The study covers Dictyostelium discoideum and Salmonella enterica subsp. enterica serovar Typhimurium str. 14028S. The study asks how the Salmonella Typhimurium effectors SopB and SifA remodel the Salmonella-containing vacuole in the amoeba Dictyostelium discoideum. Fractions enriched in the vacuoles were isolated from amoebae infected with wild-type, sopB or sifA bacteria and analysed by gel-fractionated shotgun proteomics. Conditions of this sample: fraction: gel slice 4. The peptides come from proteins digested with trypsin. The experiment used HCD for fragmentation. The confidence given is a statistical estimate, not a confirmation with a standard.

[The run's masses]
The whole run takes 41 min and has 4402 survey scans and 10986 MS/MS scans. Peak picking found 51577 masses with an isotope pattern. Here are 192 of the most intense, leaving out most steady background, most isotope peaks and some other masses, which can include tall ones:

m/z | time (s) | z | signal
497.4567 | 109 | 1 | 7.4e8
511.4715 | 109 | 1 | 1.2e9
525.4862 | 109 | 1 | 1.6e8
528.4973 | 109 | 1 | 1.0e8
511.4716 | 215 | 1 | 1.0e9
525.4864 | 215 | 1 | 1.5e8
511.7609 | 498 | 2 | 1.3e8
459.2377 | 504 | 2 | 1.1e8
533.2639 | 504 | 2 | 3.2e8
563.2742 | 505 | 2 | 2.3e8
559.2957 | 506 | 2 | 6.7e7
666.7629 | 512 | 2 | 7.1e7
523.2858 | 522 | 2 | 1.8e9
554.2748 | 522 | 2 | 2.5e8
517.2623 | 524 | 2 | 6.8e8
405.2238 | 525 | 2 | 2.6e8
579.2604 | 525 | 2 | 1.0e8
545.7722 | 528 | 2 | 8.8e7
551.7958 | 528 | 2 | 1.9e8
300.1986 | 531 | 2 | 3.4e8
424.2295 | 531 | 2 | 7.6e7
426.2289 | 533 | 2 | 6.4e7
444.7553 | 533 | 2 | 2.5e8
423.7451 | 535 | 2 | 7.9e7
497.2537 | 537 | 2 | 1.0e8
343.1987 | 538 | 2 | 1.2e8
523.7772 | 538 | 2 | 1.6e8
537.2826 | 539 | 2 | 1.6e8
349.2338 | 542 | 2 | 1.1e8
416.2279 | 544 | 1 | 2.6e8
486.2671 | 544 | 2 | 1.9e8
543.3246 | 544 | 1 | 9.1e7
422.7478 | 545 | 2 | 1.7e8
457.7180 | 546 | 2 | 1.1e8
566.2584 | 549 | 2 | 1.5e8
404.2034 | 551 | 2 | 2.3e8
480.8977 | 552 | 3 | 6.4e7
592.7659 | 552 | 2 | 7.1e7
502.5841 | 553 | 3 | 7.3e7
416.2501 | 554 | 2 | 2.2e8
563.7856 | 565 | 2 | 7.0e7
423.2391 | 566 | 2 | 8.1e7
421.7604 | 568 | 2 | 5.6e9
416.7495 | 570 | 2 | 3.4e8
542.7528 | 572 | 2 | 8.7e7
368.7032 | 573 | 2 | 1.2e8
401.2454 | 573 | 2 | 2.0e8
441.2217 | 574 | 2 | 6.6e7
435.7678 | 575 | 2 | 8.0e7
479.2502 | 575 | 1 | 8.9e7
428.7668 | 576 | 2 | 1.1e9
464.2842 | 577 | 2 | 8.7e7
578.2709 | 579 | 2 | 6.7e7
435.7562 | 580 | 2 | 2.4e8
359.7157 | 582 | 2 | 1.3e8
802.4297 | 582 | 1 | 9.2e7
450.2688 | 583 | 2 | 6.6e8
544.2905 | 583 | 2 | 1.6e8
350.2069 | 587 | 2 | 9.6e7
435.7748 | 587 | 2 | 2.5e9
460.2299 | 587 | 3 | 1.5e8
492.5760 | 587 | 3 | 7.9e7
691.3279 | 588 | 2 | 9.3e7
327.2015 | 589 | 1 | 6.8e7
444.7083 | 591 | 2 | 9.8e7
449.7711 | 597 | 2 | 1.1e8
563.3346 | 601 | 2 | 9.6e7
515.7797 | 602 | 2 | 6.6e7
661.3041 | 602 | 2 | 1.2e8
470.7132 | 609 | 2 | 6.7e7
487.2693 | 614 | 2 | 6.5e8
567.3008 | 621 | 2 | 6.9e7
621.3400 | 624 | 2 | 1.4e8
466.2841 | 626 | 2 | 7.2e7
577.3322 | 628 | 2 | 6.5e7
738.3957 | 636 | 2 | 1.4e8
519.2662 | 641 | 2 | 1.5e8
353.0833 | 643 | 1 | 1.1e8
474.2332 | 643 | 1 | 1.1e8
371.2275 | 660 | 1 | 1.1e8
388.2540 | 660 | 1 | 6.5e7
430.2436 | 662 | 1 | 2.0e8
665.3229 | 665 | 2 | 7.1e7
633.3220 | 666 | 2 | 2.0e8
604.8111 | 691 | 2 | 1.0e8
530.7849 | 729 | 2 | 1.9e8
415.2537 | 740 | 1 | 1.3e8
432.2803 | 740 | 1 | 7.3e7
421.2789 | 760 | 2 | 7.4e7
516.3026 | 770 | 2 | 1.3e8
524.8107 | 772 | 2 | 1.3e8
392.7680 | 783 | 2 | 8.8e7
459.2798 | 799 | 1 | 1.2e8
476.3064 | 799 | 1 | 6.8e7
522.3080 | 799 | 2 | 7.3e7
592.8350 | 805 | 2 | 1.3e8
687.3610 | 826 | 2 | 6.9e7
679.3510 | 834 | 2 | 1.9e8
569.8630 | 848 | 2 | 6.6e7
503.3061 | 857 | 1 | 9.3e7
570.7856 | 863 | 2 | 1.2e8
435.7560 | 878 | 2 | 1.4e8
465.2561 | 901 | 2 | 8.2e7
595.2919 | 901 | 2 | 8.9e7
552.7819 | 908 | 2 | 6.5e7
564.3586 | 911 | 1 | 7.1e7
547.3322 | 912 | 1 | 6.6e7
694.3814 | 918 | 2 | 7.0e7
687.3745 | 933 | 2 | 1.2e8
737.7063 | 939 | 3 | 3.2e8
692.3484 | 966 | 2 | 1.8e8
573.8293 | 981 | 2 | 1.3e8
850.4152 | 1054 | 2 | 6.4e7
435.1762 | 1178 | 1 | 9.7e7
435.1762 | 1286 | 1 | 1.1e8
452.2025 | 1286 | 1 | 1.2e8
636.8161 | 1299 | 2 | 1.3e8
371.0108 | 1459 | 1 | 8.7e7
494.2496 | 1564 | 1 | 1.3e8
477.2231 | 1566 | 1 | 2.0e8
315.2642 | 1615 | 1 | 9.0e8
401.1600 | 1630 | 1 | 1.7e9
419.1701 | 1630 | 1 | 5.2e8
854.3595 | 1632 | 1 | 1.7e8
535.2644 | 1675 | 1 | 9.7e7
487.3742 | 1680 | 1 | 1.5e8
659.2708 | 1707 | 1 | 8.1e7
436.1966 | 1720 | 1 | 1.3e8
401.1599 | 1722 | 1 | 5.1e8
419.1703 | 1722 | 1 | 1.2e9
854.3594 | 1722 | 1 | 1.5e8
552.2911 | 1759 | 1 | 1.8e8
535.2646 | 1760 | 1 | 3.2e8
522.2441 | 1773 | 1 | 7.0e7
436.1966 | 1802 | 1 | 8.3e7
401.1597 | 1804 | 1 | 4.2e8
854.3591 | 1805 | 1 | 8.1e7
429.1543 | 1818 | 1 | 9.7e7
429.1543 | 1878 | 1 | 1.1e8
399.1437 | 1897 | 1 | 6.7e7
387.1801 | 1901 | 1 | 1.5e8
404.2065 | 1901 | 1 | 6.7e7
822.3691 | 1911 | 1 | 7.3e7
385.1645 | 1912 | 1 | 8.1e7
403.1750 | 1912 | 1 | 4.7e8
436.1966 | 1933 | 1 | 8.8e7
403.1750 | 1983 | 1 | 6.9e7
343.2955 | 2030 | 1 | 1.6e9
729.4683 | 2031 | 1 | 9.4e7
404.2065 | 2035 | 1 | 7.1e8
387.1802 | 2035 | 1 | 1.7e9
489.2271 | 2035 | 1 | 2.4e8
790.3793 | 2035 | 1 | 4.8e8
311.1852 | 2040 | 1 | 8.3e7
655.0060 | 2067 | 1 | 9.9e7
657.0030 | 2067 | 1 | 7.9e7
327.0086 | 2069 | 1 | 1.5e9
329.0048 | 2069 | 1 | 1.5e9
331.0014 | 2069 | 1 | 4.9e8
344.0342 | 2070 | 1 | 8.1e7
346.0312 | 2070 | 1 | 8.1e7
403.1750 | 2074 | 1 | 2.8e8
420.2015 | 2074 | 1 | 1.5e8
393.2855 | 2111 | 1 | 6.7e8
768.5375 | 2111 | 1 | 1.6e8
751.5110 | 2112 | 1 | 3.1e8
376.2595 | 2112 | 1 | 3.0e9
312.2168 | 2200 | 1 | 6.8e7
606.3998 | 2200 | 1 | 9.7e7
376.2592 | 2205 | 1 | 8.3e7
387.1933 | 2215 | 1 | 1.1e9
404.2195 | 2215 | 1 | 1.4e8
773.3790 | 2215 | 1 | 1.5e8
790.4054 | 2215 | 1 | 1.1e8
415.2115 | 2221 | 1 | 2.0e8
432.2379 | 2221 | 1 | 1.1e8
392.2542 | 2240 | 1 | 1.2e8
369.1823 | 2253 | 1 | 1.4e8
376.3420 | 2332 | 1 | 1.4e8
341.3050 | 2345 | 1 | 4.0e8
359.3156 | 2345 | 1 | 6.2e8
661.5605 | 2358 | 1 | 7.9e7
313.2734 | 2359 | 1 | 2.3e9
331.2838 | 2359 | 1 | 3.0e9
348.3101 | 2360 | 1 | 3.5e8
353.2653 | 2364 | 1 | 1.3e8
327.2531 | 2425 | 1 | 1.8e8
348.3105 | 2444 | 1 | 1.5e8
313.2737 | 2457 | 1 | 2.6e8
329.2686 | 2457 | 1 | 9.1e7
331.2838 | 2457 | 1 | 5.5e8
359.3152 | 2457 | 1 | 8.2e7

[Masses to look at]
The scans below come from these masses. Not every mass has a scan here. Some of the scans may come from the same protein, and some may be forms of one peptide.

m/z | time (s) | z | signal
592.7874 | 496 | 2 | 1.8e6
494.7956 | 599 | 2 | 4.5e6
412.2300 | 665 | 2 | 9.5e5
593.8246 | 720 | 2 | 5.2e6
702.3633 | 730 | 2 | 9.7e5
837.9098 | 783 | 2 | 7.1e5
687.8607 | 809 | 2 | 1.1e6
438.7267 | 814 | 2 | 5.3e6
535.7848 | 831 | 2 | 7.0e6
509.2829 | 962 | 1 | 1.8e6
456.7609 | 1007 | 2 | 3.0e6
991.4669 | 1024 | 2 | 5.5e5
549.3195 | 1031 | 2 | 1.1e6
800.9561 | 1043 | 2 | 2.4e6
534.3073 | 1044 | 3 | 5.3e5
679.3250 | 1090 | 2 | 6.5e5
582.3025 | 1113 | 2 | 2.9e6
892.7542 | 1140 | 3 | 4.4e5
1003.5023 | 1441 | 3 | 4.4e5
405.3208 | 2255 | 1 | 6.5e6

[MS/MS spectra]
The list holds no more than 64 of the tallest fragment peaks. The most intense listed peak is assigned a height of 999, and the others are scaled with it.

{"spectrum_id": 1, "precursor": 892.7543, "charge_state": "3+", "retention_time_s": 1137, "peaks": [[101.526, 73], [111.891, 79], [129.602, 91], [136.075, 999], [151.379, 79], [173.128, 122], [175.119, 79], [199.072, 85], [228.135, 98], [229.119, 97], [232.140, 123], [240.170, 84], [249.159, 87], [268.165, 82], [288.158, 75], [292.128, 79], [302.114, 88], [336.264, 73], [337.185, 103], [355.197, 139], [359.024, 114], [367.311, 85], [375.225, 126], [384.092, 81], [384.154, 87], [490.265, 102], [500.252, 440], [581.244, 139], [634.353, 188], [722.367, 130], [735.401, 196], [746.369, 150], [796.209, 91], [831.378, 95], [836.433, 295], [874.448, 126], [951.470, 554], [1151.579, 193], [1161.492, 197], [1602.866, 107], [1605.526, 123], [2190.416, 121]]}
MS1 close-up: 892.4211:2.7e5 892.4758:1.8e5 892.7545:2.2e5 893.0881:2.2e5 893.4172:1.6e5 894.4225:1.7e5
Peak annotations: 175.119: y(1); 232.140: y(2); 634.353: y(6); 735.401: y(7); 836.433: y(8); 951.470: y(9); 1151.579: y(11); 384.154: b(3); 1161.492: b(9); 229.119: int ID; 292.128: int QY; 136.075: imm. Y
Peptide candidates:
- YGYTQQYQEIYSSIDTTSTTIGR via the M+1 peak (0.90)
Protein: Uncharacterized protein (DDB_G0286269, Q54M12)

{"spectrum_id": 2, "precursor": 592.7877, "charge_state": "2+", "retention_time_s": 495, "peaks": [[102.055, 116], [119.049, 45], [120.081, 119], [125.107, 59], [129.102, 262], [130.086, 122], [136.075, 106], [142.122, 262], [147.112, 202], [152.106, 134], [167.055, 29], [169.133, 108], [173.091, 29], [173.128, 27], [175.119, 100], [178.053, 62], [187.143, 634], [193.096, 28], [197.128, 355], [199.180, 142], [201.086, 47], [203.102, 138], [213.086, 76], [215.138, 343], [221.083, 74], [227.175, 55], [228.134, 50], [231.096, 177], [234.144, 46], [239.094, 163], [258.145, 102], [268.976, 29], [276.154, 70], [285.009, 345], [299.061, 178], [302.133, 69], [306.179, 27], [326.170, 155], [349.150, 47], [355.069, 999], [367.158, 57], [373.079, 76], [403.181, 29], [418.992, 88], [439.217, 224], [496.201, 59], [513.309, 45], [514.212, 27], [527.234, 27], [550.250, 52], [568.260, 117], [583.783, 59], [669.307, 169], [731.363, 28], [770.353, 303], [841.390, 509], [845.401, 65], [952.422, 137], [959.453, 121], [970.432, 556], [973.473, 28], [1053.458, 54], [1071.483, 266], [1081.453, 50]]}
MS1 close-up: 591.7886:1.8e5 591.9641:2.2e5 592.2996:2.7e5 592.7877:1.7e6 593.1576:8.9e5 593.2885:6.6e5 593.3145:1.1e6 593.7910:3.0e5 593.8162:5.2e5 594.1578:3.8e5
Peak annotations: 147.112: y(1); 276.154: y(2); 439.217: y(3); 568.260: y(4); 669.307: y(5); 770.353: y(6); 841.390: y(7); 970.432: y(8); 1071.483: y(9); 215.138: b(2); 129.102: y(1)-H2O; 130.086: y(1)-NH3; 258.145: y(2)-H2O; 550.250: y(4)-H2O; 952.422: y(8)-H2O; 527.234: y(9)-H2O^2+; 197.128: b(2)-H2O; 326.170: b(3)-H2O; 187.143: a(2); 583.783: precursor-H2O^2+; 173.091: int AT; 201.086: int EA; 203.102: int TT; 213.086: int TE-H2O; 231.096: int TE; 302.133: int TEA; 403.181: int TEAT; 102.055: imm. E; 136.075: imm. Y
Peptide candidates:
- LTEATTEYEK (0.99)
Protein: Phox domain-containing protein (vps5, Q86IF6)

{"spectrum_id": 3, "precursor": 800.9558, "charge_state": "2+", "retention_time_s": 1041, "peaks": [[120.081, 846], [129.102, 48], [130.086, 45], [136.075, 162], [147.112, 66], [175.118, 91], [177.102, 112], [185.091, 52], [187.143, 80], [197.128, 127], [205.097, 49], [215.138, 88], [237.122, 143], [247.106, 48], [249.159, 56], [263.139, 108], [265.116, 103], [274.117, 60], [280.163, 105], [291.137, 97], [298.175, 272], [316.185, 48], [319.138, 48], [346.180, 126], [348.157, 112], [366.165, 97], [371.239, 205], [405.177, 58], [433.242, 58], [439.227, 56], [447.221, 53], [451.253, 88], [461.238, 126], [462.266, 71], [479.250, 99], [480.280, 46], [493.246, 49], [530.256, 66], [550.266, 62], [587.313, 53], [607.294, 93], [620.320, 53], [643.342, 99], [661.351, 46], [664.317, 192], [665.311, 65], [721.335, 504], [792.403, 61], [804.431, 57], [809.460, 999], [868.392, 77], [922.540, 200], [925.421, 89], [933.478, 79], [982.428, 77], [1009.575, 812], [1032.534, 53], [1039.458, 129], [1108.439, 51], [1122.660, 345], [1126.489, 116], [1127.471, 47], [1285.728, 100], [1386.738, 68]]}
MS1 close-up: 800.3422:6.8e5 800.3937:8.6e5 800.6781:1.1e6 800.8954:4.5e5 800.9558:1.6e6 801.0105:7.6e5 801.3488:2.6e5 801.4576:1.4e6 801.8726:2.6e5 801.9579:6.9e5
Peak annotations: 175.118: y(1); 371.239: y(3); 809.460: y(7); 922.540: y(8); 1009.575: y(9); 1122.660: y(10); 1285.728: y(11); 215.138: b(2); 316.185: b(3); 479.250: b(4); 197.128: b(2)-H2O; 298.175: b(3)-H2O; 461.238: b(4)-H2O; 661.351: b(6)-H2O; 187.143: a(2); 451.253: a(4); 237.122: int TY-CO; 247.106: int TY-H2O; 265.116: int TY; 348.157: int TTY-H2O; 366.165: int TTY; 439.227: int LPNN; 136.075: imm. Y
Peptide candidates:
- ITTYISLPNNIPVR (0.99)
Protein: Uncharacterized protein (DDB_G0286269, Q54M12)

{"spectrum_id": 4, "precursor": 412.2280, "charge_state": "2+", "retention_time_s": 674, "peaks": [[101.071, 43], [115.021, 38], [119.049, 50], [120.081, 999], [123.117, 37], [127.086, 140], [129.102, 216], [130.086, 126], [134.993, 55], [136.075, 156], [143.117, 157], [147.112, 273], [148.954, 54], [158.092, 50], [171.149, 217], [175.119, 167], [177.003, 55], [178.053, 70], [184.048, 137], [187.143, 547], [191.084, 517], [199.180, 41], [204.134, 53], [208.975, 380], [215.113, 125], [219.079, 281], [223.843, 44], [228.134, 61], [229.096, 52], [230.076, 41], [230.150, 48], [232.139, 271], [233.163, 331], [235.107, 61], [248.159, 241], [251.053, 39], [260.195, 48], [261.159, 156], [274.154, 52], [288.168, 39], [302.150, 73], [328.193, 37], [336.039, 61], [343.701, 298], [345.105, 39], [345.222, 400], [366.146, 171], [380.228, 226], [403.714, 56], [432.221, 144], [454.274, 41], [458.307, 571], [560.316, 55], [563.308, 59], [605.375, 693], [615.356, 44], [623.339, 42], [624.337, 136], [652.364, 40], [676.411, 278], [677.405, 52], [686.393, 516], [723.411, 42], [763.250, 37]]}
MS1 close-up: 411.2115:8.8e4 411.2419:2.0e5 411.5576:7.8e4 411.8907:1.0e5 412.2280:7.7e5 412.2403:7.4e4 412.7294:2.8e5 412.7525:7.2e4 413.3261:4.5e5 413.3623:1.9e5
Peak annotations: 175.119: y(1); 232.139: y(2); 345.222: y(3); 458.307: y(4); 605.375: y(5); 676.411: y(6); 219.079: b(2); 366.146: b(3); 158.092: y(1)-NH3; 215.113: y(2)-NH3; 328.193: y(3)-NH3; 302.150: b(3)-CH4SO; 191.084: a(2); 380.228: precursor-CH4SO^2+; 403.714: precursor-NH3^2+; 233.163: int FL-CO; 261.159: int FL; 120.081: imm. F
Peptide candidates:
- M(ox)AFLIGR (0.99)
Protein: Argonaut-like protein (agnB, Q54G64)

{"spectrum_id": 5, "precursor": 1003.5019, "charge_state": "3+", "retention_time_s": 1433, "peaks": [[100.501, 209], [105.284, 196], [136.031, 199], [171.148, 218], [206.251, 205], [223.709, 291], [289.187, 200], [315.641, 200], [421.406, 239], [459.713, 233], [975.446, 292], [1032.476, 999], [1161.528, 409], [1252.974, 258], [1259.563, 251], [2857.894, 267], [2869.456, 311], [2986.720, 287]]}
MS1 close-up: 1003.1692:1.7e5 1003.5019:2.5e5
Peak annotations: 289.187: y(3); 1032.476: y(10); 1161.528: y(11); 171.148: a(2)
Peptide candidates:
- VVESNSLAQSNEILTFLEGSDEQLNAAK via the M+2 peak (0.45)
- VVESN(deam)SLAQSNEILTFLEGSDEQLNAAK via the M+1 peak (0.05)
- another sequence or form (0.50)
Protein: Phox domain-containing protein (vps5, Q86IF6), if the peptide is right

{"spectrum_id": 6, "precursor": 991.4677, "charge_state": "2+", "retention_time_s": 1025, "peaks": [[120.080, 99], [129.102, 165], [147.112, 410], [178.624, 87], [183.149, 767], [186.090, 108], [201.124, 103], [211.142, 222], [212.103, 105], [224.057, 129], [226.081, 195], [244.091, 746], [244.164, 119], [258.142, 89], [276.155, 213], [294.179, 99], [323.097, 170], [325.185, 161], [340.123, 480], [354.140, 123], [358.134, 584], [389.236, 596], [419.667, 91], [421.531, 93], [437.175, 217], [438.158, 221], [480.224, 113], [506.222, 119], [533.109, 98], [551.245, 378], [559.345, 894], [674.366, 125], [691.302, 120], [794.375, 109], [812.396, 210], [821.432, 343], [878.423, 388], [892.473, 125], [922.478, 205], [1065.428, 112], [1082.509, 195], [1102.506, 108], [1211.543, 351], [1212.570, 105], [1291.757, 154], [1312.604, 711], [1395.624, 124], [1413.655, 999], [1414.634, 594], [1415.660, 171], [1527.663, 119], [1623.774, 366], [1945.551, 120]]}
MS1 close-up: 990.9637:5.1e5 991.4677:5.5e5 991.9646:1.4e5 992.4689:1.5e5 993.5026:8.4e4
Peak annotations: 147.112: y(1); 276.155: y(2); 389.236: y(3); 559.345: y(5); 674.366: y(6); 821.432: y(7); 922.478: y(8); 1082.509: y(9); 1211.543: y(10); 1312.604: y(11); 1413.655: y(12); 1623.774: y(14); 812.396: y(14)^2+; 244.091: b(2); 358.134: b(3); 129.102: y(1)-H2O; 258.142: y(2)-H2O; 1395.624: y(12)-H2O; 226.081: b(2)-H2O; 340.123: b(3)-H2O; 437.175: b(4)-H2O; 438.158: b(4)-NH3; 551.245: b(5)-NH3; 183.149: int PI-CO; 211.142: int PI; 212.103: int NP; 325.185: int NPI; 120.080: imm. F
Peptide candidates:
- ENNPITTEC(cam)TFDGILEK via the M+1 peak (0.99)
Protein: Uncharacterized protein (DDB_G0286269, Q54M12)

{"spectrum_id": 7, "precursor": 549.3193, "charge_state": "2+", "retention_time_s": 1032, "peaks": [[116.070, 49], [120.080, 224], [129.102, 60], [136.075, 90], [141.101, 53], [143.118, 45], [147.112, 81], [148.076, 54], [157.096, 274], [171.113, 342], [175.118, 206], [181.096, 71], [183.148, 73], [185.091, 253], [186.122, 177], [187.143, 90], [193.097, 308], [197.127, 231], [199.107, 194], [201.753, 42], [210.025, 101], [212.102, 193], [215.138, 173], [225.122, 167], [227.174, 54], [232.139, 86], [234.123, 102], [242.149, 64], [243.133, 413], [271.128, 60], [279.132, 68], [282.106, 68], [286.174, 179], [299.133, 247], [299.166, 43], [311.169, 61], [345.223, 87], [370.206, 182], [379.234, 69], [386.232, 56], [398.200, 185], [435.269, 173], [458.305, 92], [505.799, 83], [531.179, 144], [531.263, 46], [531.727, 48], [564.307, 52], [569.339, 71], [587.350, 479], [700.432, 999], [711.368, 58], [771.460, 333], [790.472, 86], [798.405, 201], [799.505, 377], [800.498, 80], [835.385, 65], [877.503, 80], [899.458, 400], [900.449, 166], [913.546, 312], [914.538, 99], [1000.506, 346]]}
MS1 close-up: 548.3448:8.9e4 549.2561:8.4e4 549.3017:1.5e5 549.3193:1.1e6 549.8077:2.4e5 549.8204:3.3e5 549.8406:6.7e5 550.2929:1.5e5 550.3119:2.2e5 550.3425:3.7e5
Peak annotations: 175.118: y(1); 232.139: y(2); 345.223: y(3); 458.305: y(4); 587.350: y(5); 700.432: y(6); 799.505: y(7); 913.546: y(8); 505.799: y(9)^2+; 185.091: b(2); 299.133: b(3); 398.200: b(4); 569.339: y(5)-H2O; 282.106: b(3)-NH3; 157.096: a(2); 370.206: a(4); 311.169: int PNV
Peptide candidates:
- SPNVLELIGR (0.99)
Protein: Ras guanine nucleotide exchange factor I (gefI, Q8IS15)

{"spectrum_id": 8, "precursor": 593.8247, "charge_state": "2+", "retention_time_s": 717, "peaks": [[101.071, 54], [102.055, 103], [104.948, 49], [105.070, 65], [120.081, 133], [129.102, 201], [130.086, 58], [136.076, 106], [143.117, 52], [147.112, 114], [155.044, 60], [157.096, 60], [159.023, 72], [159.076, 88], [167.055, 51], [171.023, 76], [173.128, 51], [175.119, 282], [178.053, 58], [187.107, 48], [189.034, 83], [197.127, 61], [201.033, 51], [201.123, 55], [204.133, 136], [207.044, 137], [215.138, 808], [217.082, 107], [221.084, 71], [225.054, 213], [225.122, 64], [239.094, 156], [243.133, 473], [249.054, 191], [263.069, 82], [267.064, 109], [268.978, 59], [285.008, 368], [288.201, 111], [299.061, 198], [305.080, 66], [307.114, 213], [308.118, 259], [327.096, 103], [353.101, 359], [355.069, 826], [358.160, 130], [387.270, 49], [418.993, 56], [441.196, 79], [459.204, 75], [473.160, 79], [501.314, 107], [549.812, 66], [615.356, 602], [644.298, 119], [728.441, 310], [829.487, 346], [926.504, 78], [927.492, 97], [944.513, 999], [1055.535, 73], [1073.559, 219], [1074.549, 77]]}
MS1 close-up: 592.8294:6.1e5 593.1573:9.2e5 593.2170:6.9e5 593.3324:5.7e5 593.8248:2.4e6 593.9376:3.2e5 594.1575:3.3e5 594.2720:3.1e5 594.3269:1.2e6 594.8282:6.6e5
Peak annotations: 175.119: y(1); 288.201: y(2); 387.270: y(3); 501.314: y(4); 615.356: y(5); 728.441: y(6); 829.487: y(7); 944.513: y(8); 1073.559: y(9); 243.133: b(2); 358.160: b(3); 459.204: b(4); 926.504: y(8)-H2O; 927.492: y(8)-NH3; 1055.535: y(9)-H2O; 225.122: b(2)-H2O; 441.196: b(4)-H2O; 215.138: a(2); 217.082: int DT; 102.055: imm. E
Peptide candidates:
- LEDTINNVIR (0.99)
Protein: Phox domain-containing protein (vps5, Q86IF6)

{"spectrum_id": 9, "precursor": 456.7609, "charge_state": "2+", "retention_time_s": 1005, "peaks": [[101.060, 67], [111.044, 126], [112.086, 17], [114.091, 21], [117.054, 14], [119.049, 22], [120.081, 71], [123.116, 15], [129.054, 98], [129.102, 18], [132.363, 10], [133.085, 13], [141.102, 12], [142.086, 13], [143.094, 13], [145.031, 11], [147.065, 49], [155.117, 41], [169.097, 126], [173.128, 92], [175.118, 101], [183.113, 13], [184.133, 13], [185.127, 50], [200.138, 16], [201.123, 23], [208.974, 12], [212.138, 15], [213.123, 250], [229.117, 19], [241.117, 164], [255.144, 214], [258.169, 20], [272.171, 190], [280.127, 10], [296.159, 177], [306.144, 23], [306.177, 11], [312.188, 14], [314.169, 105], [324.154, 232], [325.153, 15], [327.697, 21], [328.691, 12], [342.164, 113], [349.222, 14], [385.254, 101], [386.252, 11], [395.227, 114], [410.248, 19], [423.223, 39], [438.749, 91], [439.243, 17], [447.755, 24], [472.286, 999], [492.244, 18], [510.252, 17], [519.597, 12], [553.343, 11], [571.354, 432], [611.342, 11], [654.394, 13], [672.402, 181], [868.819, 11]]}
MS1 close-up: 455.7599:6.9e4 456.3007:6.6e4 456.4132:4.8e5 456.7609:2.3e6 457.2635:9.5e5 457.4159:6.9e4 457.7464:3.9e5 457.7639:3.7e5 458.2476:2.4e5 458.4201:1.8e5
Peak annotations: 175.118: y(1); 385.254: y(3); 472.286: y(4); 672.402: y(6); 241.117: b(2); 654.394: y(6)-H2O; 327.697: y(6)-H2O^2+; 423.223: b(4)-H2O; 510.252: b(5)-H2O; 213.123: a(2); 447.755: precursor-H2O^2+; 112.086: imm. R-NH3
Peptide candidates:
- (ac)-TPLSSPLR (0.35)
- another sequence or form (0.65)
Protein: Bifunctional glutamine synthetase adenylyltransferase/adenylyl-removing enzyme (glnE, A0A7T8JAC1, Salmonella enterica), if the peptide is right

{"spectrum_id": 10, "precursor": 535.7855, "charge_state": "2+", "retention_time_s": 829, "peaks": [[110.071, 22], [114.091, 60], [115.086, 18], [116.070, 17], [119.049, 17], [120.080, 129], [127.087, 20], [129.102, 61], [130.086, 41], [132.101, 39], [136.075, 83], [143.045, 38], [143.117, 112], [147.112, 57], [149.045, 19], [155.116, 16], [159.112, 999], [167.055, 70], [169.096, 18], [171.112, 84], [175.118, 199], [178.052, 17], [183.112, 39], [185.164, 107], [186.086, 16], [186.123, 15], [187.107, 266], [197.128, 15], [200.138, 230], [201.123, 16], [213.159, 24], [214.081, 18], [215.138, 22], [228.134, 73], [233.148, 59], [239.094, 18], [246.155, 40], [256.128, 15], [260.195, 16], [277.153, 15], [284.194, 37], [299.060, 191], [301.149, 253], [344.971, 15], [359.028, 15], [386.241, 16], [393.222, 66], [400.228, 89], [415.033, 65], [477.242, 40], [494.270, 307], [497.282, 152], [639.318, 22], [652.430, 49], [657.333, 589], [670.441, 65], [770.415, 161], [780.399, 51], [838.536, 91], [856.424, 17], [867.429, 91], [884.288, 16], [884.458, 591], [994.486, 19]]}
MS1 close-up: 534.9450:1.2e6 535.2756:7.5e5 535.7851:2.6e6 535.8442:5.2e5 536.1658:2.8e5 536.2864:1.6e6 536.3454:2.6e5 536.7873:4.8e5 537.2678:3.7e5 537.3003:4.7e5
Peak annotations: 175.118: y(1); 246.155: y(2); 393.222: y(3); 494.270: y(4); 657.333: y(5); 770.415: y(6); 884.458: y(7); 187.107: b(2); 301.149: b(3); 477.242: y(4)-NH3; 639.318: y(5)-H2O; 867.429: y(7)-NH3; 169.096: b(2)-H2O; 159.112: a(2); 200.138: int NL-CO; 228.134: int NL; 277.153: int LY; 120.080: imm. F; 136.075: imm. Y
Peptide candidates:
- SVNLYTFAR (0.99)
Protein: Uncharacterized protein (DDB_G0286269, Q54M12)

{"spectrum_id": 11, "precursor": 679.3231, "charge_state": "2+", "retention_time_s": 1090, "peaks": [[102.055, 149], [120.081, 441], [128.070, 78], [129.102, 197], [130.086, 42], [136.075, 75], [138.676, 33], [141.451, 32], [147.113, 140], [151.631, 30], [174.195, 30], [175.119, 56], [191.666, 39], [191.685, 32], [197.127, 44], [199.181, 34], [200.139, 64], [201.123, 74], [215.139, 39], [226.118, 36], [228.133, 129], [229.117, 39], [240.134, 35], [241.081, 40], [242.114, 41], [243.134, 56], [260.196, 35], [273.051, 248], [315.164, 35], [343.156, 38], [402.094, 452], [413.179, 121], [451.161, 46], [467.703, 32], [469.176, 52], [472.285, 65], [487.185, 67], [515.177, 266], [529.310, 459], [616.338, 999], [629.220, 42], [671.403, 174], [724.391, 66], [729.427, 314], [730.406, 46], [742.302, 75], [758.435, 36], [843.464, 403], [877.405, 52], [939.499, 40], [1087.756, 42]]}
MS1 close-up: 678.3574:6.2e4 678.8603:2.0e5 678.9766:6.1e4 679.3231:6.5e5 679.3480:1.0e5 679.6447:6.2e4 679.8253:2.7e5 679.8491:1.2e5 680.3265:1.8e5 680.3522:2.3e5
Peak annotations: 175.119: y(1); 472.285: y(4); 529.310: y(5); 616.338: y(6); 729.427: y(7); 843.464: y(8); 273.051: b(2); 402.094: b(3); 515.177: b(4); 629.220: b(5); 742.302: b(6); 487.185: a(4); 200.139: int LN-CO; 201.123: int IS; 215.139: int EL-CO; 228.133: int LN; 242.114: int SGP; 243.134: int EL; 315.164: int NIS; 102.055: imm. E
Peptide candidates:
- C(pyrocam)EELNISGPLSR (0.75)
- another sequence or form (0.25)
Protein: Large ribosomal subunit protein uL13 (rpl13a, Q553M7), if the peptide is right

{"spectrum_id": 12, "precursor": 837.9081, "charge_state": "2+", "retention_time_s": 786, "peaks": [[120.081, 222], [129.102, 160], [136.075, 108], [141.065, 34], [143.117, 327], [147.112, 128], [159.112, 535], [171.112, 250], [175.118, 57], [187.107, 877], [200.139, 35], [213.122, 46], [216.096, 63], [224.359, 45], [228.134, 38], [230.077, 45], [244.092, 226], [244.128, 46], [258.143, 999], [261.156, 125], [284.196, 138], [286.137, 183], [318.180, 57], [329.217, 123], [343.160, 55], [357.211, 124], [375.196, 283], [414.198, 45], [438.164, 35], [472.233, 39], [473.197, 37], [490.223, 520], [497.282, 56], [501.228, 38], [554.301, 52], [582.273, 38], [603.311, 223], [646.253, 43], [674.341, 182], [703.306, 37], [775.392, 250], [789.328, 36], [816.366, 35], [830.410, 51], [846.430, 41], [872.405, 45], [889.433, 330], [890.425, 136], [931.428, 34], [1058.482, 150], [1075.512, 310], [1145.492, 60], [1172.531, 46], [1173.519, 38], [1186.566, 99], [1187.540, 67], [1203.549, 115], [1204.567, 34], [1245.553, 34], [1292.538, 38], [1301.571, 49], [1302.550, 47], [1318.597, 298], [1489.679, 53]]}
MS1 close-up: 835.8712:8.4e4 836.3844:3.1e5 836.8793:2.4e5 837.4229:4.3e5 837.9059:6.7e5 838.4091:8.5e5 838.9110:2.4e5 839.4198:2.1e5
Peak annotations: 147.112: y(1); 261.156: y(2); 375.196: y(3); 490.223: y(4); 603.311: y(5); 674.341: y(6); 775.392: y(7); 889.433: y(8); 1075.512: y(9); 1318.597: y(11); 187.107: b(2); 258.143: b(3); 357.211: b(4); 472.233: b(5); 129.102: y(1)-H2O; 244.128: y(2)-NH3; 473.197: y(4)-NH3; 872.405: y(8)-NH3; 1058.482: y(9)-NH3; 1301.571: y(11)-NH3; 159.112: a(2); 329.217: a(4); 143.117: int VA-CO; 171.112: int VA; 216.096: int NT; 230.077: int DN; 244.092: int DQ; 286.137: int AVD; 343.160: int VDQ; 414.198: int AVDQ
Peptide candidates:
- SVAVDQWNTAIDNNK (0.99)
Protein: Uncharacterized protein (DDB_G0286269, Q54M12)

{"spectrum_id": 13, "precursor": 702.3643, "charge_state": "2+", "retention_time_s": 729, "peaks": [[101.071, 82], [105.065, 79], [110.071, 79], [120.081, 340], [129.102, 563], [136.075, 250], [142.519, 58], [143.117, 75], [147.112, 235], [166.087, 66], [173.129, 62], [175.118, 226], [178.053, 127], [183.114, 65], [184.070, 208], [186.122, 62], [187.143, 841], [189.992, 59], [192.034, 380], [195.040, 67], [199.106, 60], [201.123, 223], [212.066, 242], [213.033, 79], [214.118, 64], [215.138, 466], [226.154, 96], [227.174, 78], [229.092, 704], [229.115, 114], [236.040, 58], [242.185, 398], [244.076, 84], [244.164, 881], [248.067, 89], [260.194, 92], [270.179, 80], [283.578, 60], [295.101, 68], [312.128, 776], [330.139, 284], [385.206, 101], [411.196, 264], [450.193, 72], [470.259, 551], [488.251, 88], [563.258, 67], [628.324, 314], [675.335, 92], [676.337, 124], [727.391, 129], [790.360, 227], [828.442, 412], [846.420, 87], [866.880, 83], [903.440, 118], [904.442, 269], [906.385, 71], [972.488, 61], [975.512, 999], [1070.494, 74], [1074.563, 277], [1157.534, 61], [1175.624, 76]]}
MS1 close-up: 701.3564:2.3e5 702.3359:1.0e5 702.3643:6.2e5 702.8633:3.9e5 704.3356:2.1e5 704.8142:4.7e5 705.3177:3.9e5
Peak annotations: 147.112: y(1); 244.164: y(2); 470.259: y(4); 628.324: y(6); 727.391: y(7); 828.442: y(8); 975.512: y(9); 1175.624: y(11); 229.092: b(2); 330.139: b(3); 129.102: y(1)-H2O; 226.154: y(2)-H2O; 212.066: b(2)-NH3; 312.128: b(3)-H2O; 411.196: b(4)-H2O; 173.129: int TV-CO; 201.123: int TV; 120.081: imm. F
Peptide candidates:
- NNTVFTVSAPEPK (0.99)
Protein: Ras guanine nucleotide exchange factor I (gefI, Q8IS15)

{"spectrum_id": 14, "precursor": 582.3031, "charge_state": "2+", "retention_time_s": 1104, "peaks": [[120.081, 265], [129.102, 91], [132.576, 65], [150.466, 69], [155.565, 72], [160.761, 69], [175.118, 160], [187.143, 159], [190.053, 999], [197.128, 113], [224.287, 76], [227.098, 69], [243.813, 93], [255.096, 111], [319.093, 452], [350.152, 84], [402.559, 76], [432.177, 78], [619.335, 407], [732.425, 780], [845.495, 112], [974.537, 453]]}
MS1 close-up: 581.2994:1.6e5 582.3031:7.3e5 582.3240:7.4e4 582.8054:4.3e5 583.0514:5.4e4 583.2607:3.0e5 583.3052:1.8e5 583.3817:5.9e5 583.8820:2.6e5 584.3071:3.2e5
Peak annotations: -
Peptide candidates: no confident match

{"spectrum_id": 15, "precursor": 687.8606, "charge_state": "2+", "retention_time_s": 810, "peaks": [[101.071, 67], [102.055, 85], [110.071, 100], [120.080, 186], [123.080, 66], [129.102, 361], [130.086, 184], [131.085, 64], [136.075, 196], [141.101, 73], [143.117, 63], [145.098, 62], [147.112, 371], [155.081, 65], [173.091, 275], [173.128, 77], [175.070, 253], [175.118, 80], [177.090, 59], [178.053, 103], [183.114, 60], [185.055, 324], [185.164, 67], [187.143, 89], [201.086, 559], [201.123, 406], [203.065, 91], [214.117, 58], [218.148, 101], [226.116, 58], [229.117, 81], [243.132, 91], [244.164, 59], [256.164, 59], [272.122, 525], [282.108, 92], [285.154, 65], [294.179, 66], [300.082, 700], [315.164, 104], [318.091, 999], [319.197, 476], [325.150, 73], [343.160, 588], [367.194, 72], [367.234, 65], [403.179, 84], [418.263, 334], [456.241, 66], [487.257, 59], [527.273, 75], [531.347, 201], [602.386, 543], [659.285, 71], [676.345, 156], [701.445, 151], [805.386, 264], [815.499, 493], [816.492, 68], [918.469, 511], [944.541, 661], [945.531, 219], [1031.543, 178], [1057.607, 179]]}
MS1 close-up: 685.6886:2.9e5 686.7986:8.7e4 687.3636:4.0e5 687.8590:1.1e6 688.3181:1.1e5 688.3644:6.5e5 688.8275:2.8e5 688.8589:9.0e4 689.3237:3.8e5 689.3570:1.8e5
Peak annotations: 147.112: y(1); 218.148: y(2); 319.197: y(3); 418.263: y(4); 531.347: y(5); 602.386: y(6); 701.445: y(7); 815.499: y(8); 944.541: y(9); 1057.607: y(10); 203.065: b(2); 318.091: b(3); 129.102: y(1)-H2O; 130.086: y(1)-NH3; 201.123: y(2)-NH3; 185.055: b(2)-H2O; 300.082: b(3)-H2O; 175.070: a(2); 145.098: int TA-CO; 155.081: int TA-H2O; 173.091: int TA; 214.117: int NV; 229.117: int DI; 243.132: int IE; 285.154: int NVA; 325.150: int ENV-H2O; 343.160: int ENV; 456.241: int IENV; 102.055: imm. E
Peptide candidates:
- DSDIENVAIVTAK (0.99)
Protein: Argonaut-like protein (agnB, Q54G64)

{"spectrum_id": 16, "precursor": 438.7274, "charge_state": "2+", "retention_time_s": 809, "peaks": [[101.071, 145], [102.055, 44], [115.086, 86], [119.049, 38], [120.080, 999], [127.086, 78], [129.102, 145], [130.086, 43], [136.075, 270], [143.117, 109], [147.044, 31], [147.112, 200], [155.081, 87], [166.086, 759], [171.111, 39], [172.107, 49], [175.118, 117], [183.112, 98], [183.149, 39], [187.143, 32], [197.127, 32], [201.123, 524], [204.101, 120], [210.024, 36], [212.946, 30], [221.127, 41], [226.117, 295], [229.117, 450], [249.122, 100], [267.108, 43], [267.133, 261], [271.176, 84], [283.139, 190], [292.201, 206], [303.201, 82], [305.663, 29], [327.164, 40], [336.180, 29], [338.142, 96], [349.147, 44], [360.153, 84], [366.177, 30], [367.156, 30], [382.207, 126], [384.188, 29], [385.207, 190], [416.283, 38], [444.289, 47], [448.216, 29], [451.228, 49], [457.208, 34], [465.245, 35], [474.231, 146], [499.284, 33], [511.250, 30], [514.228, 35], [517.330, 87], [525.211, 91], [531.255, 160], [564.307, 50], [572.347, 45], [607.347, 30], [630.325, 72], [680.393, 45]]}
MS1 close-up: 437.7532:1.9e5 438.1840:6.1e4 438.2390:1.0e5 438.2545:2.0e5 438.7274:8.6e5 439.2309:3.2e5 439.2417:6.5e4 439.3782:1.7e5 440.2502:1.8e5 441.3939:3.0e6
Peak annotations: -
Peptide candidates: no confident match

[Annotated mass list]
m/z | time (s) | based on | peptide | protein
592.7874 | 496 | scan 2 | LTEATTEYEK | vps5
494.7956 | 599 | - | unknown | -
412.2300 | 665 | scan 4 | M(ox)AFLIGR | agnB
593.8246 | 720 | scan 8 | LEDTINNVIR | vps5
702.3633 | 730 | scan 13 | NNTVFTVSAPEPK | gefI
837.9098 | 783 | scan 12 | SVAVDQWNTAIDNNK | Uncharacterized protein (Q54M12)
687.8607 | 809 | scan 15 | DSDIENVAIVTAK | agnB
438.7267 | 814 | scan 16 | unknown | -
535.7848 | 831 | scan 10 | SVNLYTFAR | Uncharacterized protein (Q54M12)
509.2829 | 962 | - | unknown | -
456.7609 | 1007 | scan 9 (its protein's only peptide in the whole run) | (ac)-TPLSSPLR (only a guess) | glnE, if the peptide is right (rests on one peptide)
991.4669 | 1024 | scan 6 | ENNPITTEC(cam)TFDGILEK via the M+1 peak | Uncharacterized protein (Q54M12)
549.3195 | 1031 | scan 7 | SPNVLELIGR | gefI
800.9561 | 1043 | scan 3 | ITTYISLPNNIPVR | Uncharacterized protein (Q54M12)
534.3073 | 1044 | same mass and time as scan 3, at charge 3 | ITTYISLPNNIPVR | Uncharacterized protein (Q54M12)
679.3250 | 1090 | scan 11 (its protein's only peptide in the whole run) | C(pyrocam)EELNISGPLSR (uncertain) | rpl13a, if the peptide is right (rests on one peptide)
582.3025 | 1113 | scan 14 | unknown | -
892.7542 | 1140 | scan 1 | YGYTQQYQEIYSSIDTTSTTIGR via the M+1 peak | Uncharacterized protein (Q54M12)
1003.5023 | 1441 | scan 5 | VVESNSLAQSNEILTFLEGSDEQLNAAK via the M+2 peak (only a guess) | vps5, if the peptide is right
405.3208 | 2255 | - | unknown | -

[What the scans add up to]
- Scans 1, 3, 6, 10 and 12: 5 peptides of Uncharacterized protein (DDB_G0286269, Q54M12). These scans cover residues 291-307, 334-347, 519-542 and 625-647 of its 1091 residues.
- Scans 2 and 8: 2 peptides of Phox domain-containing protein (vps5, Q86IF6). These scans cover residues 334-343 and 466-475 of its 545 residues. Scan 5 may belong here too.
- Scans 4 and 15: 2 peptides of Argonaut-like protein (agnB, Q54G64). These scans cover residues 160-172 and 877-883 of its 900 residues.
- Scans 7 and 13: 2 peptides of Ras guanine nucleotide exchange factor I (gefI, Q8IS15). These scans cover residues 557-569 and 623-632 of its 824 residues.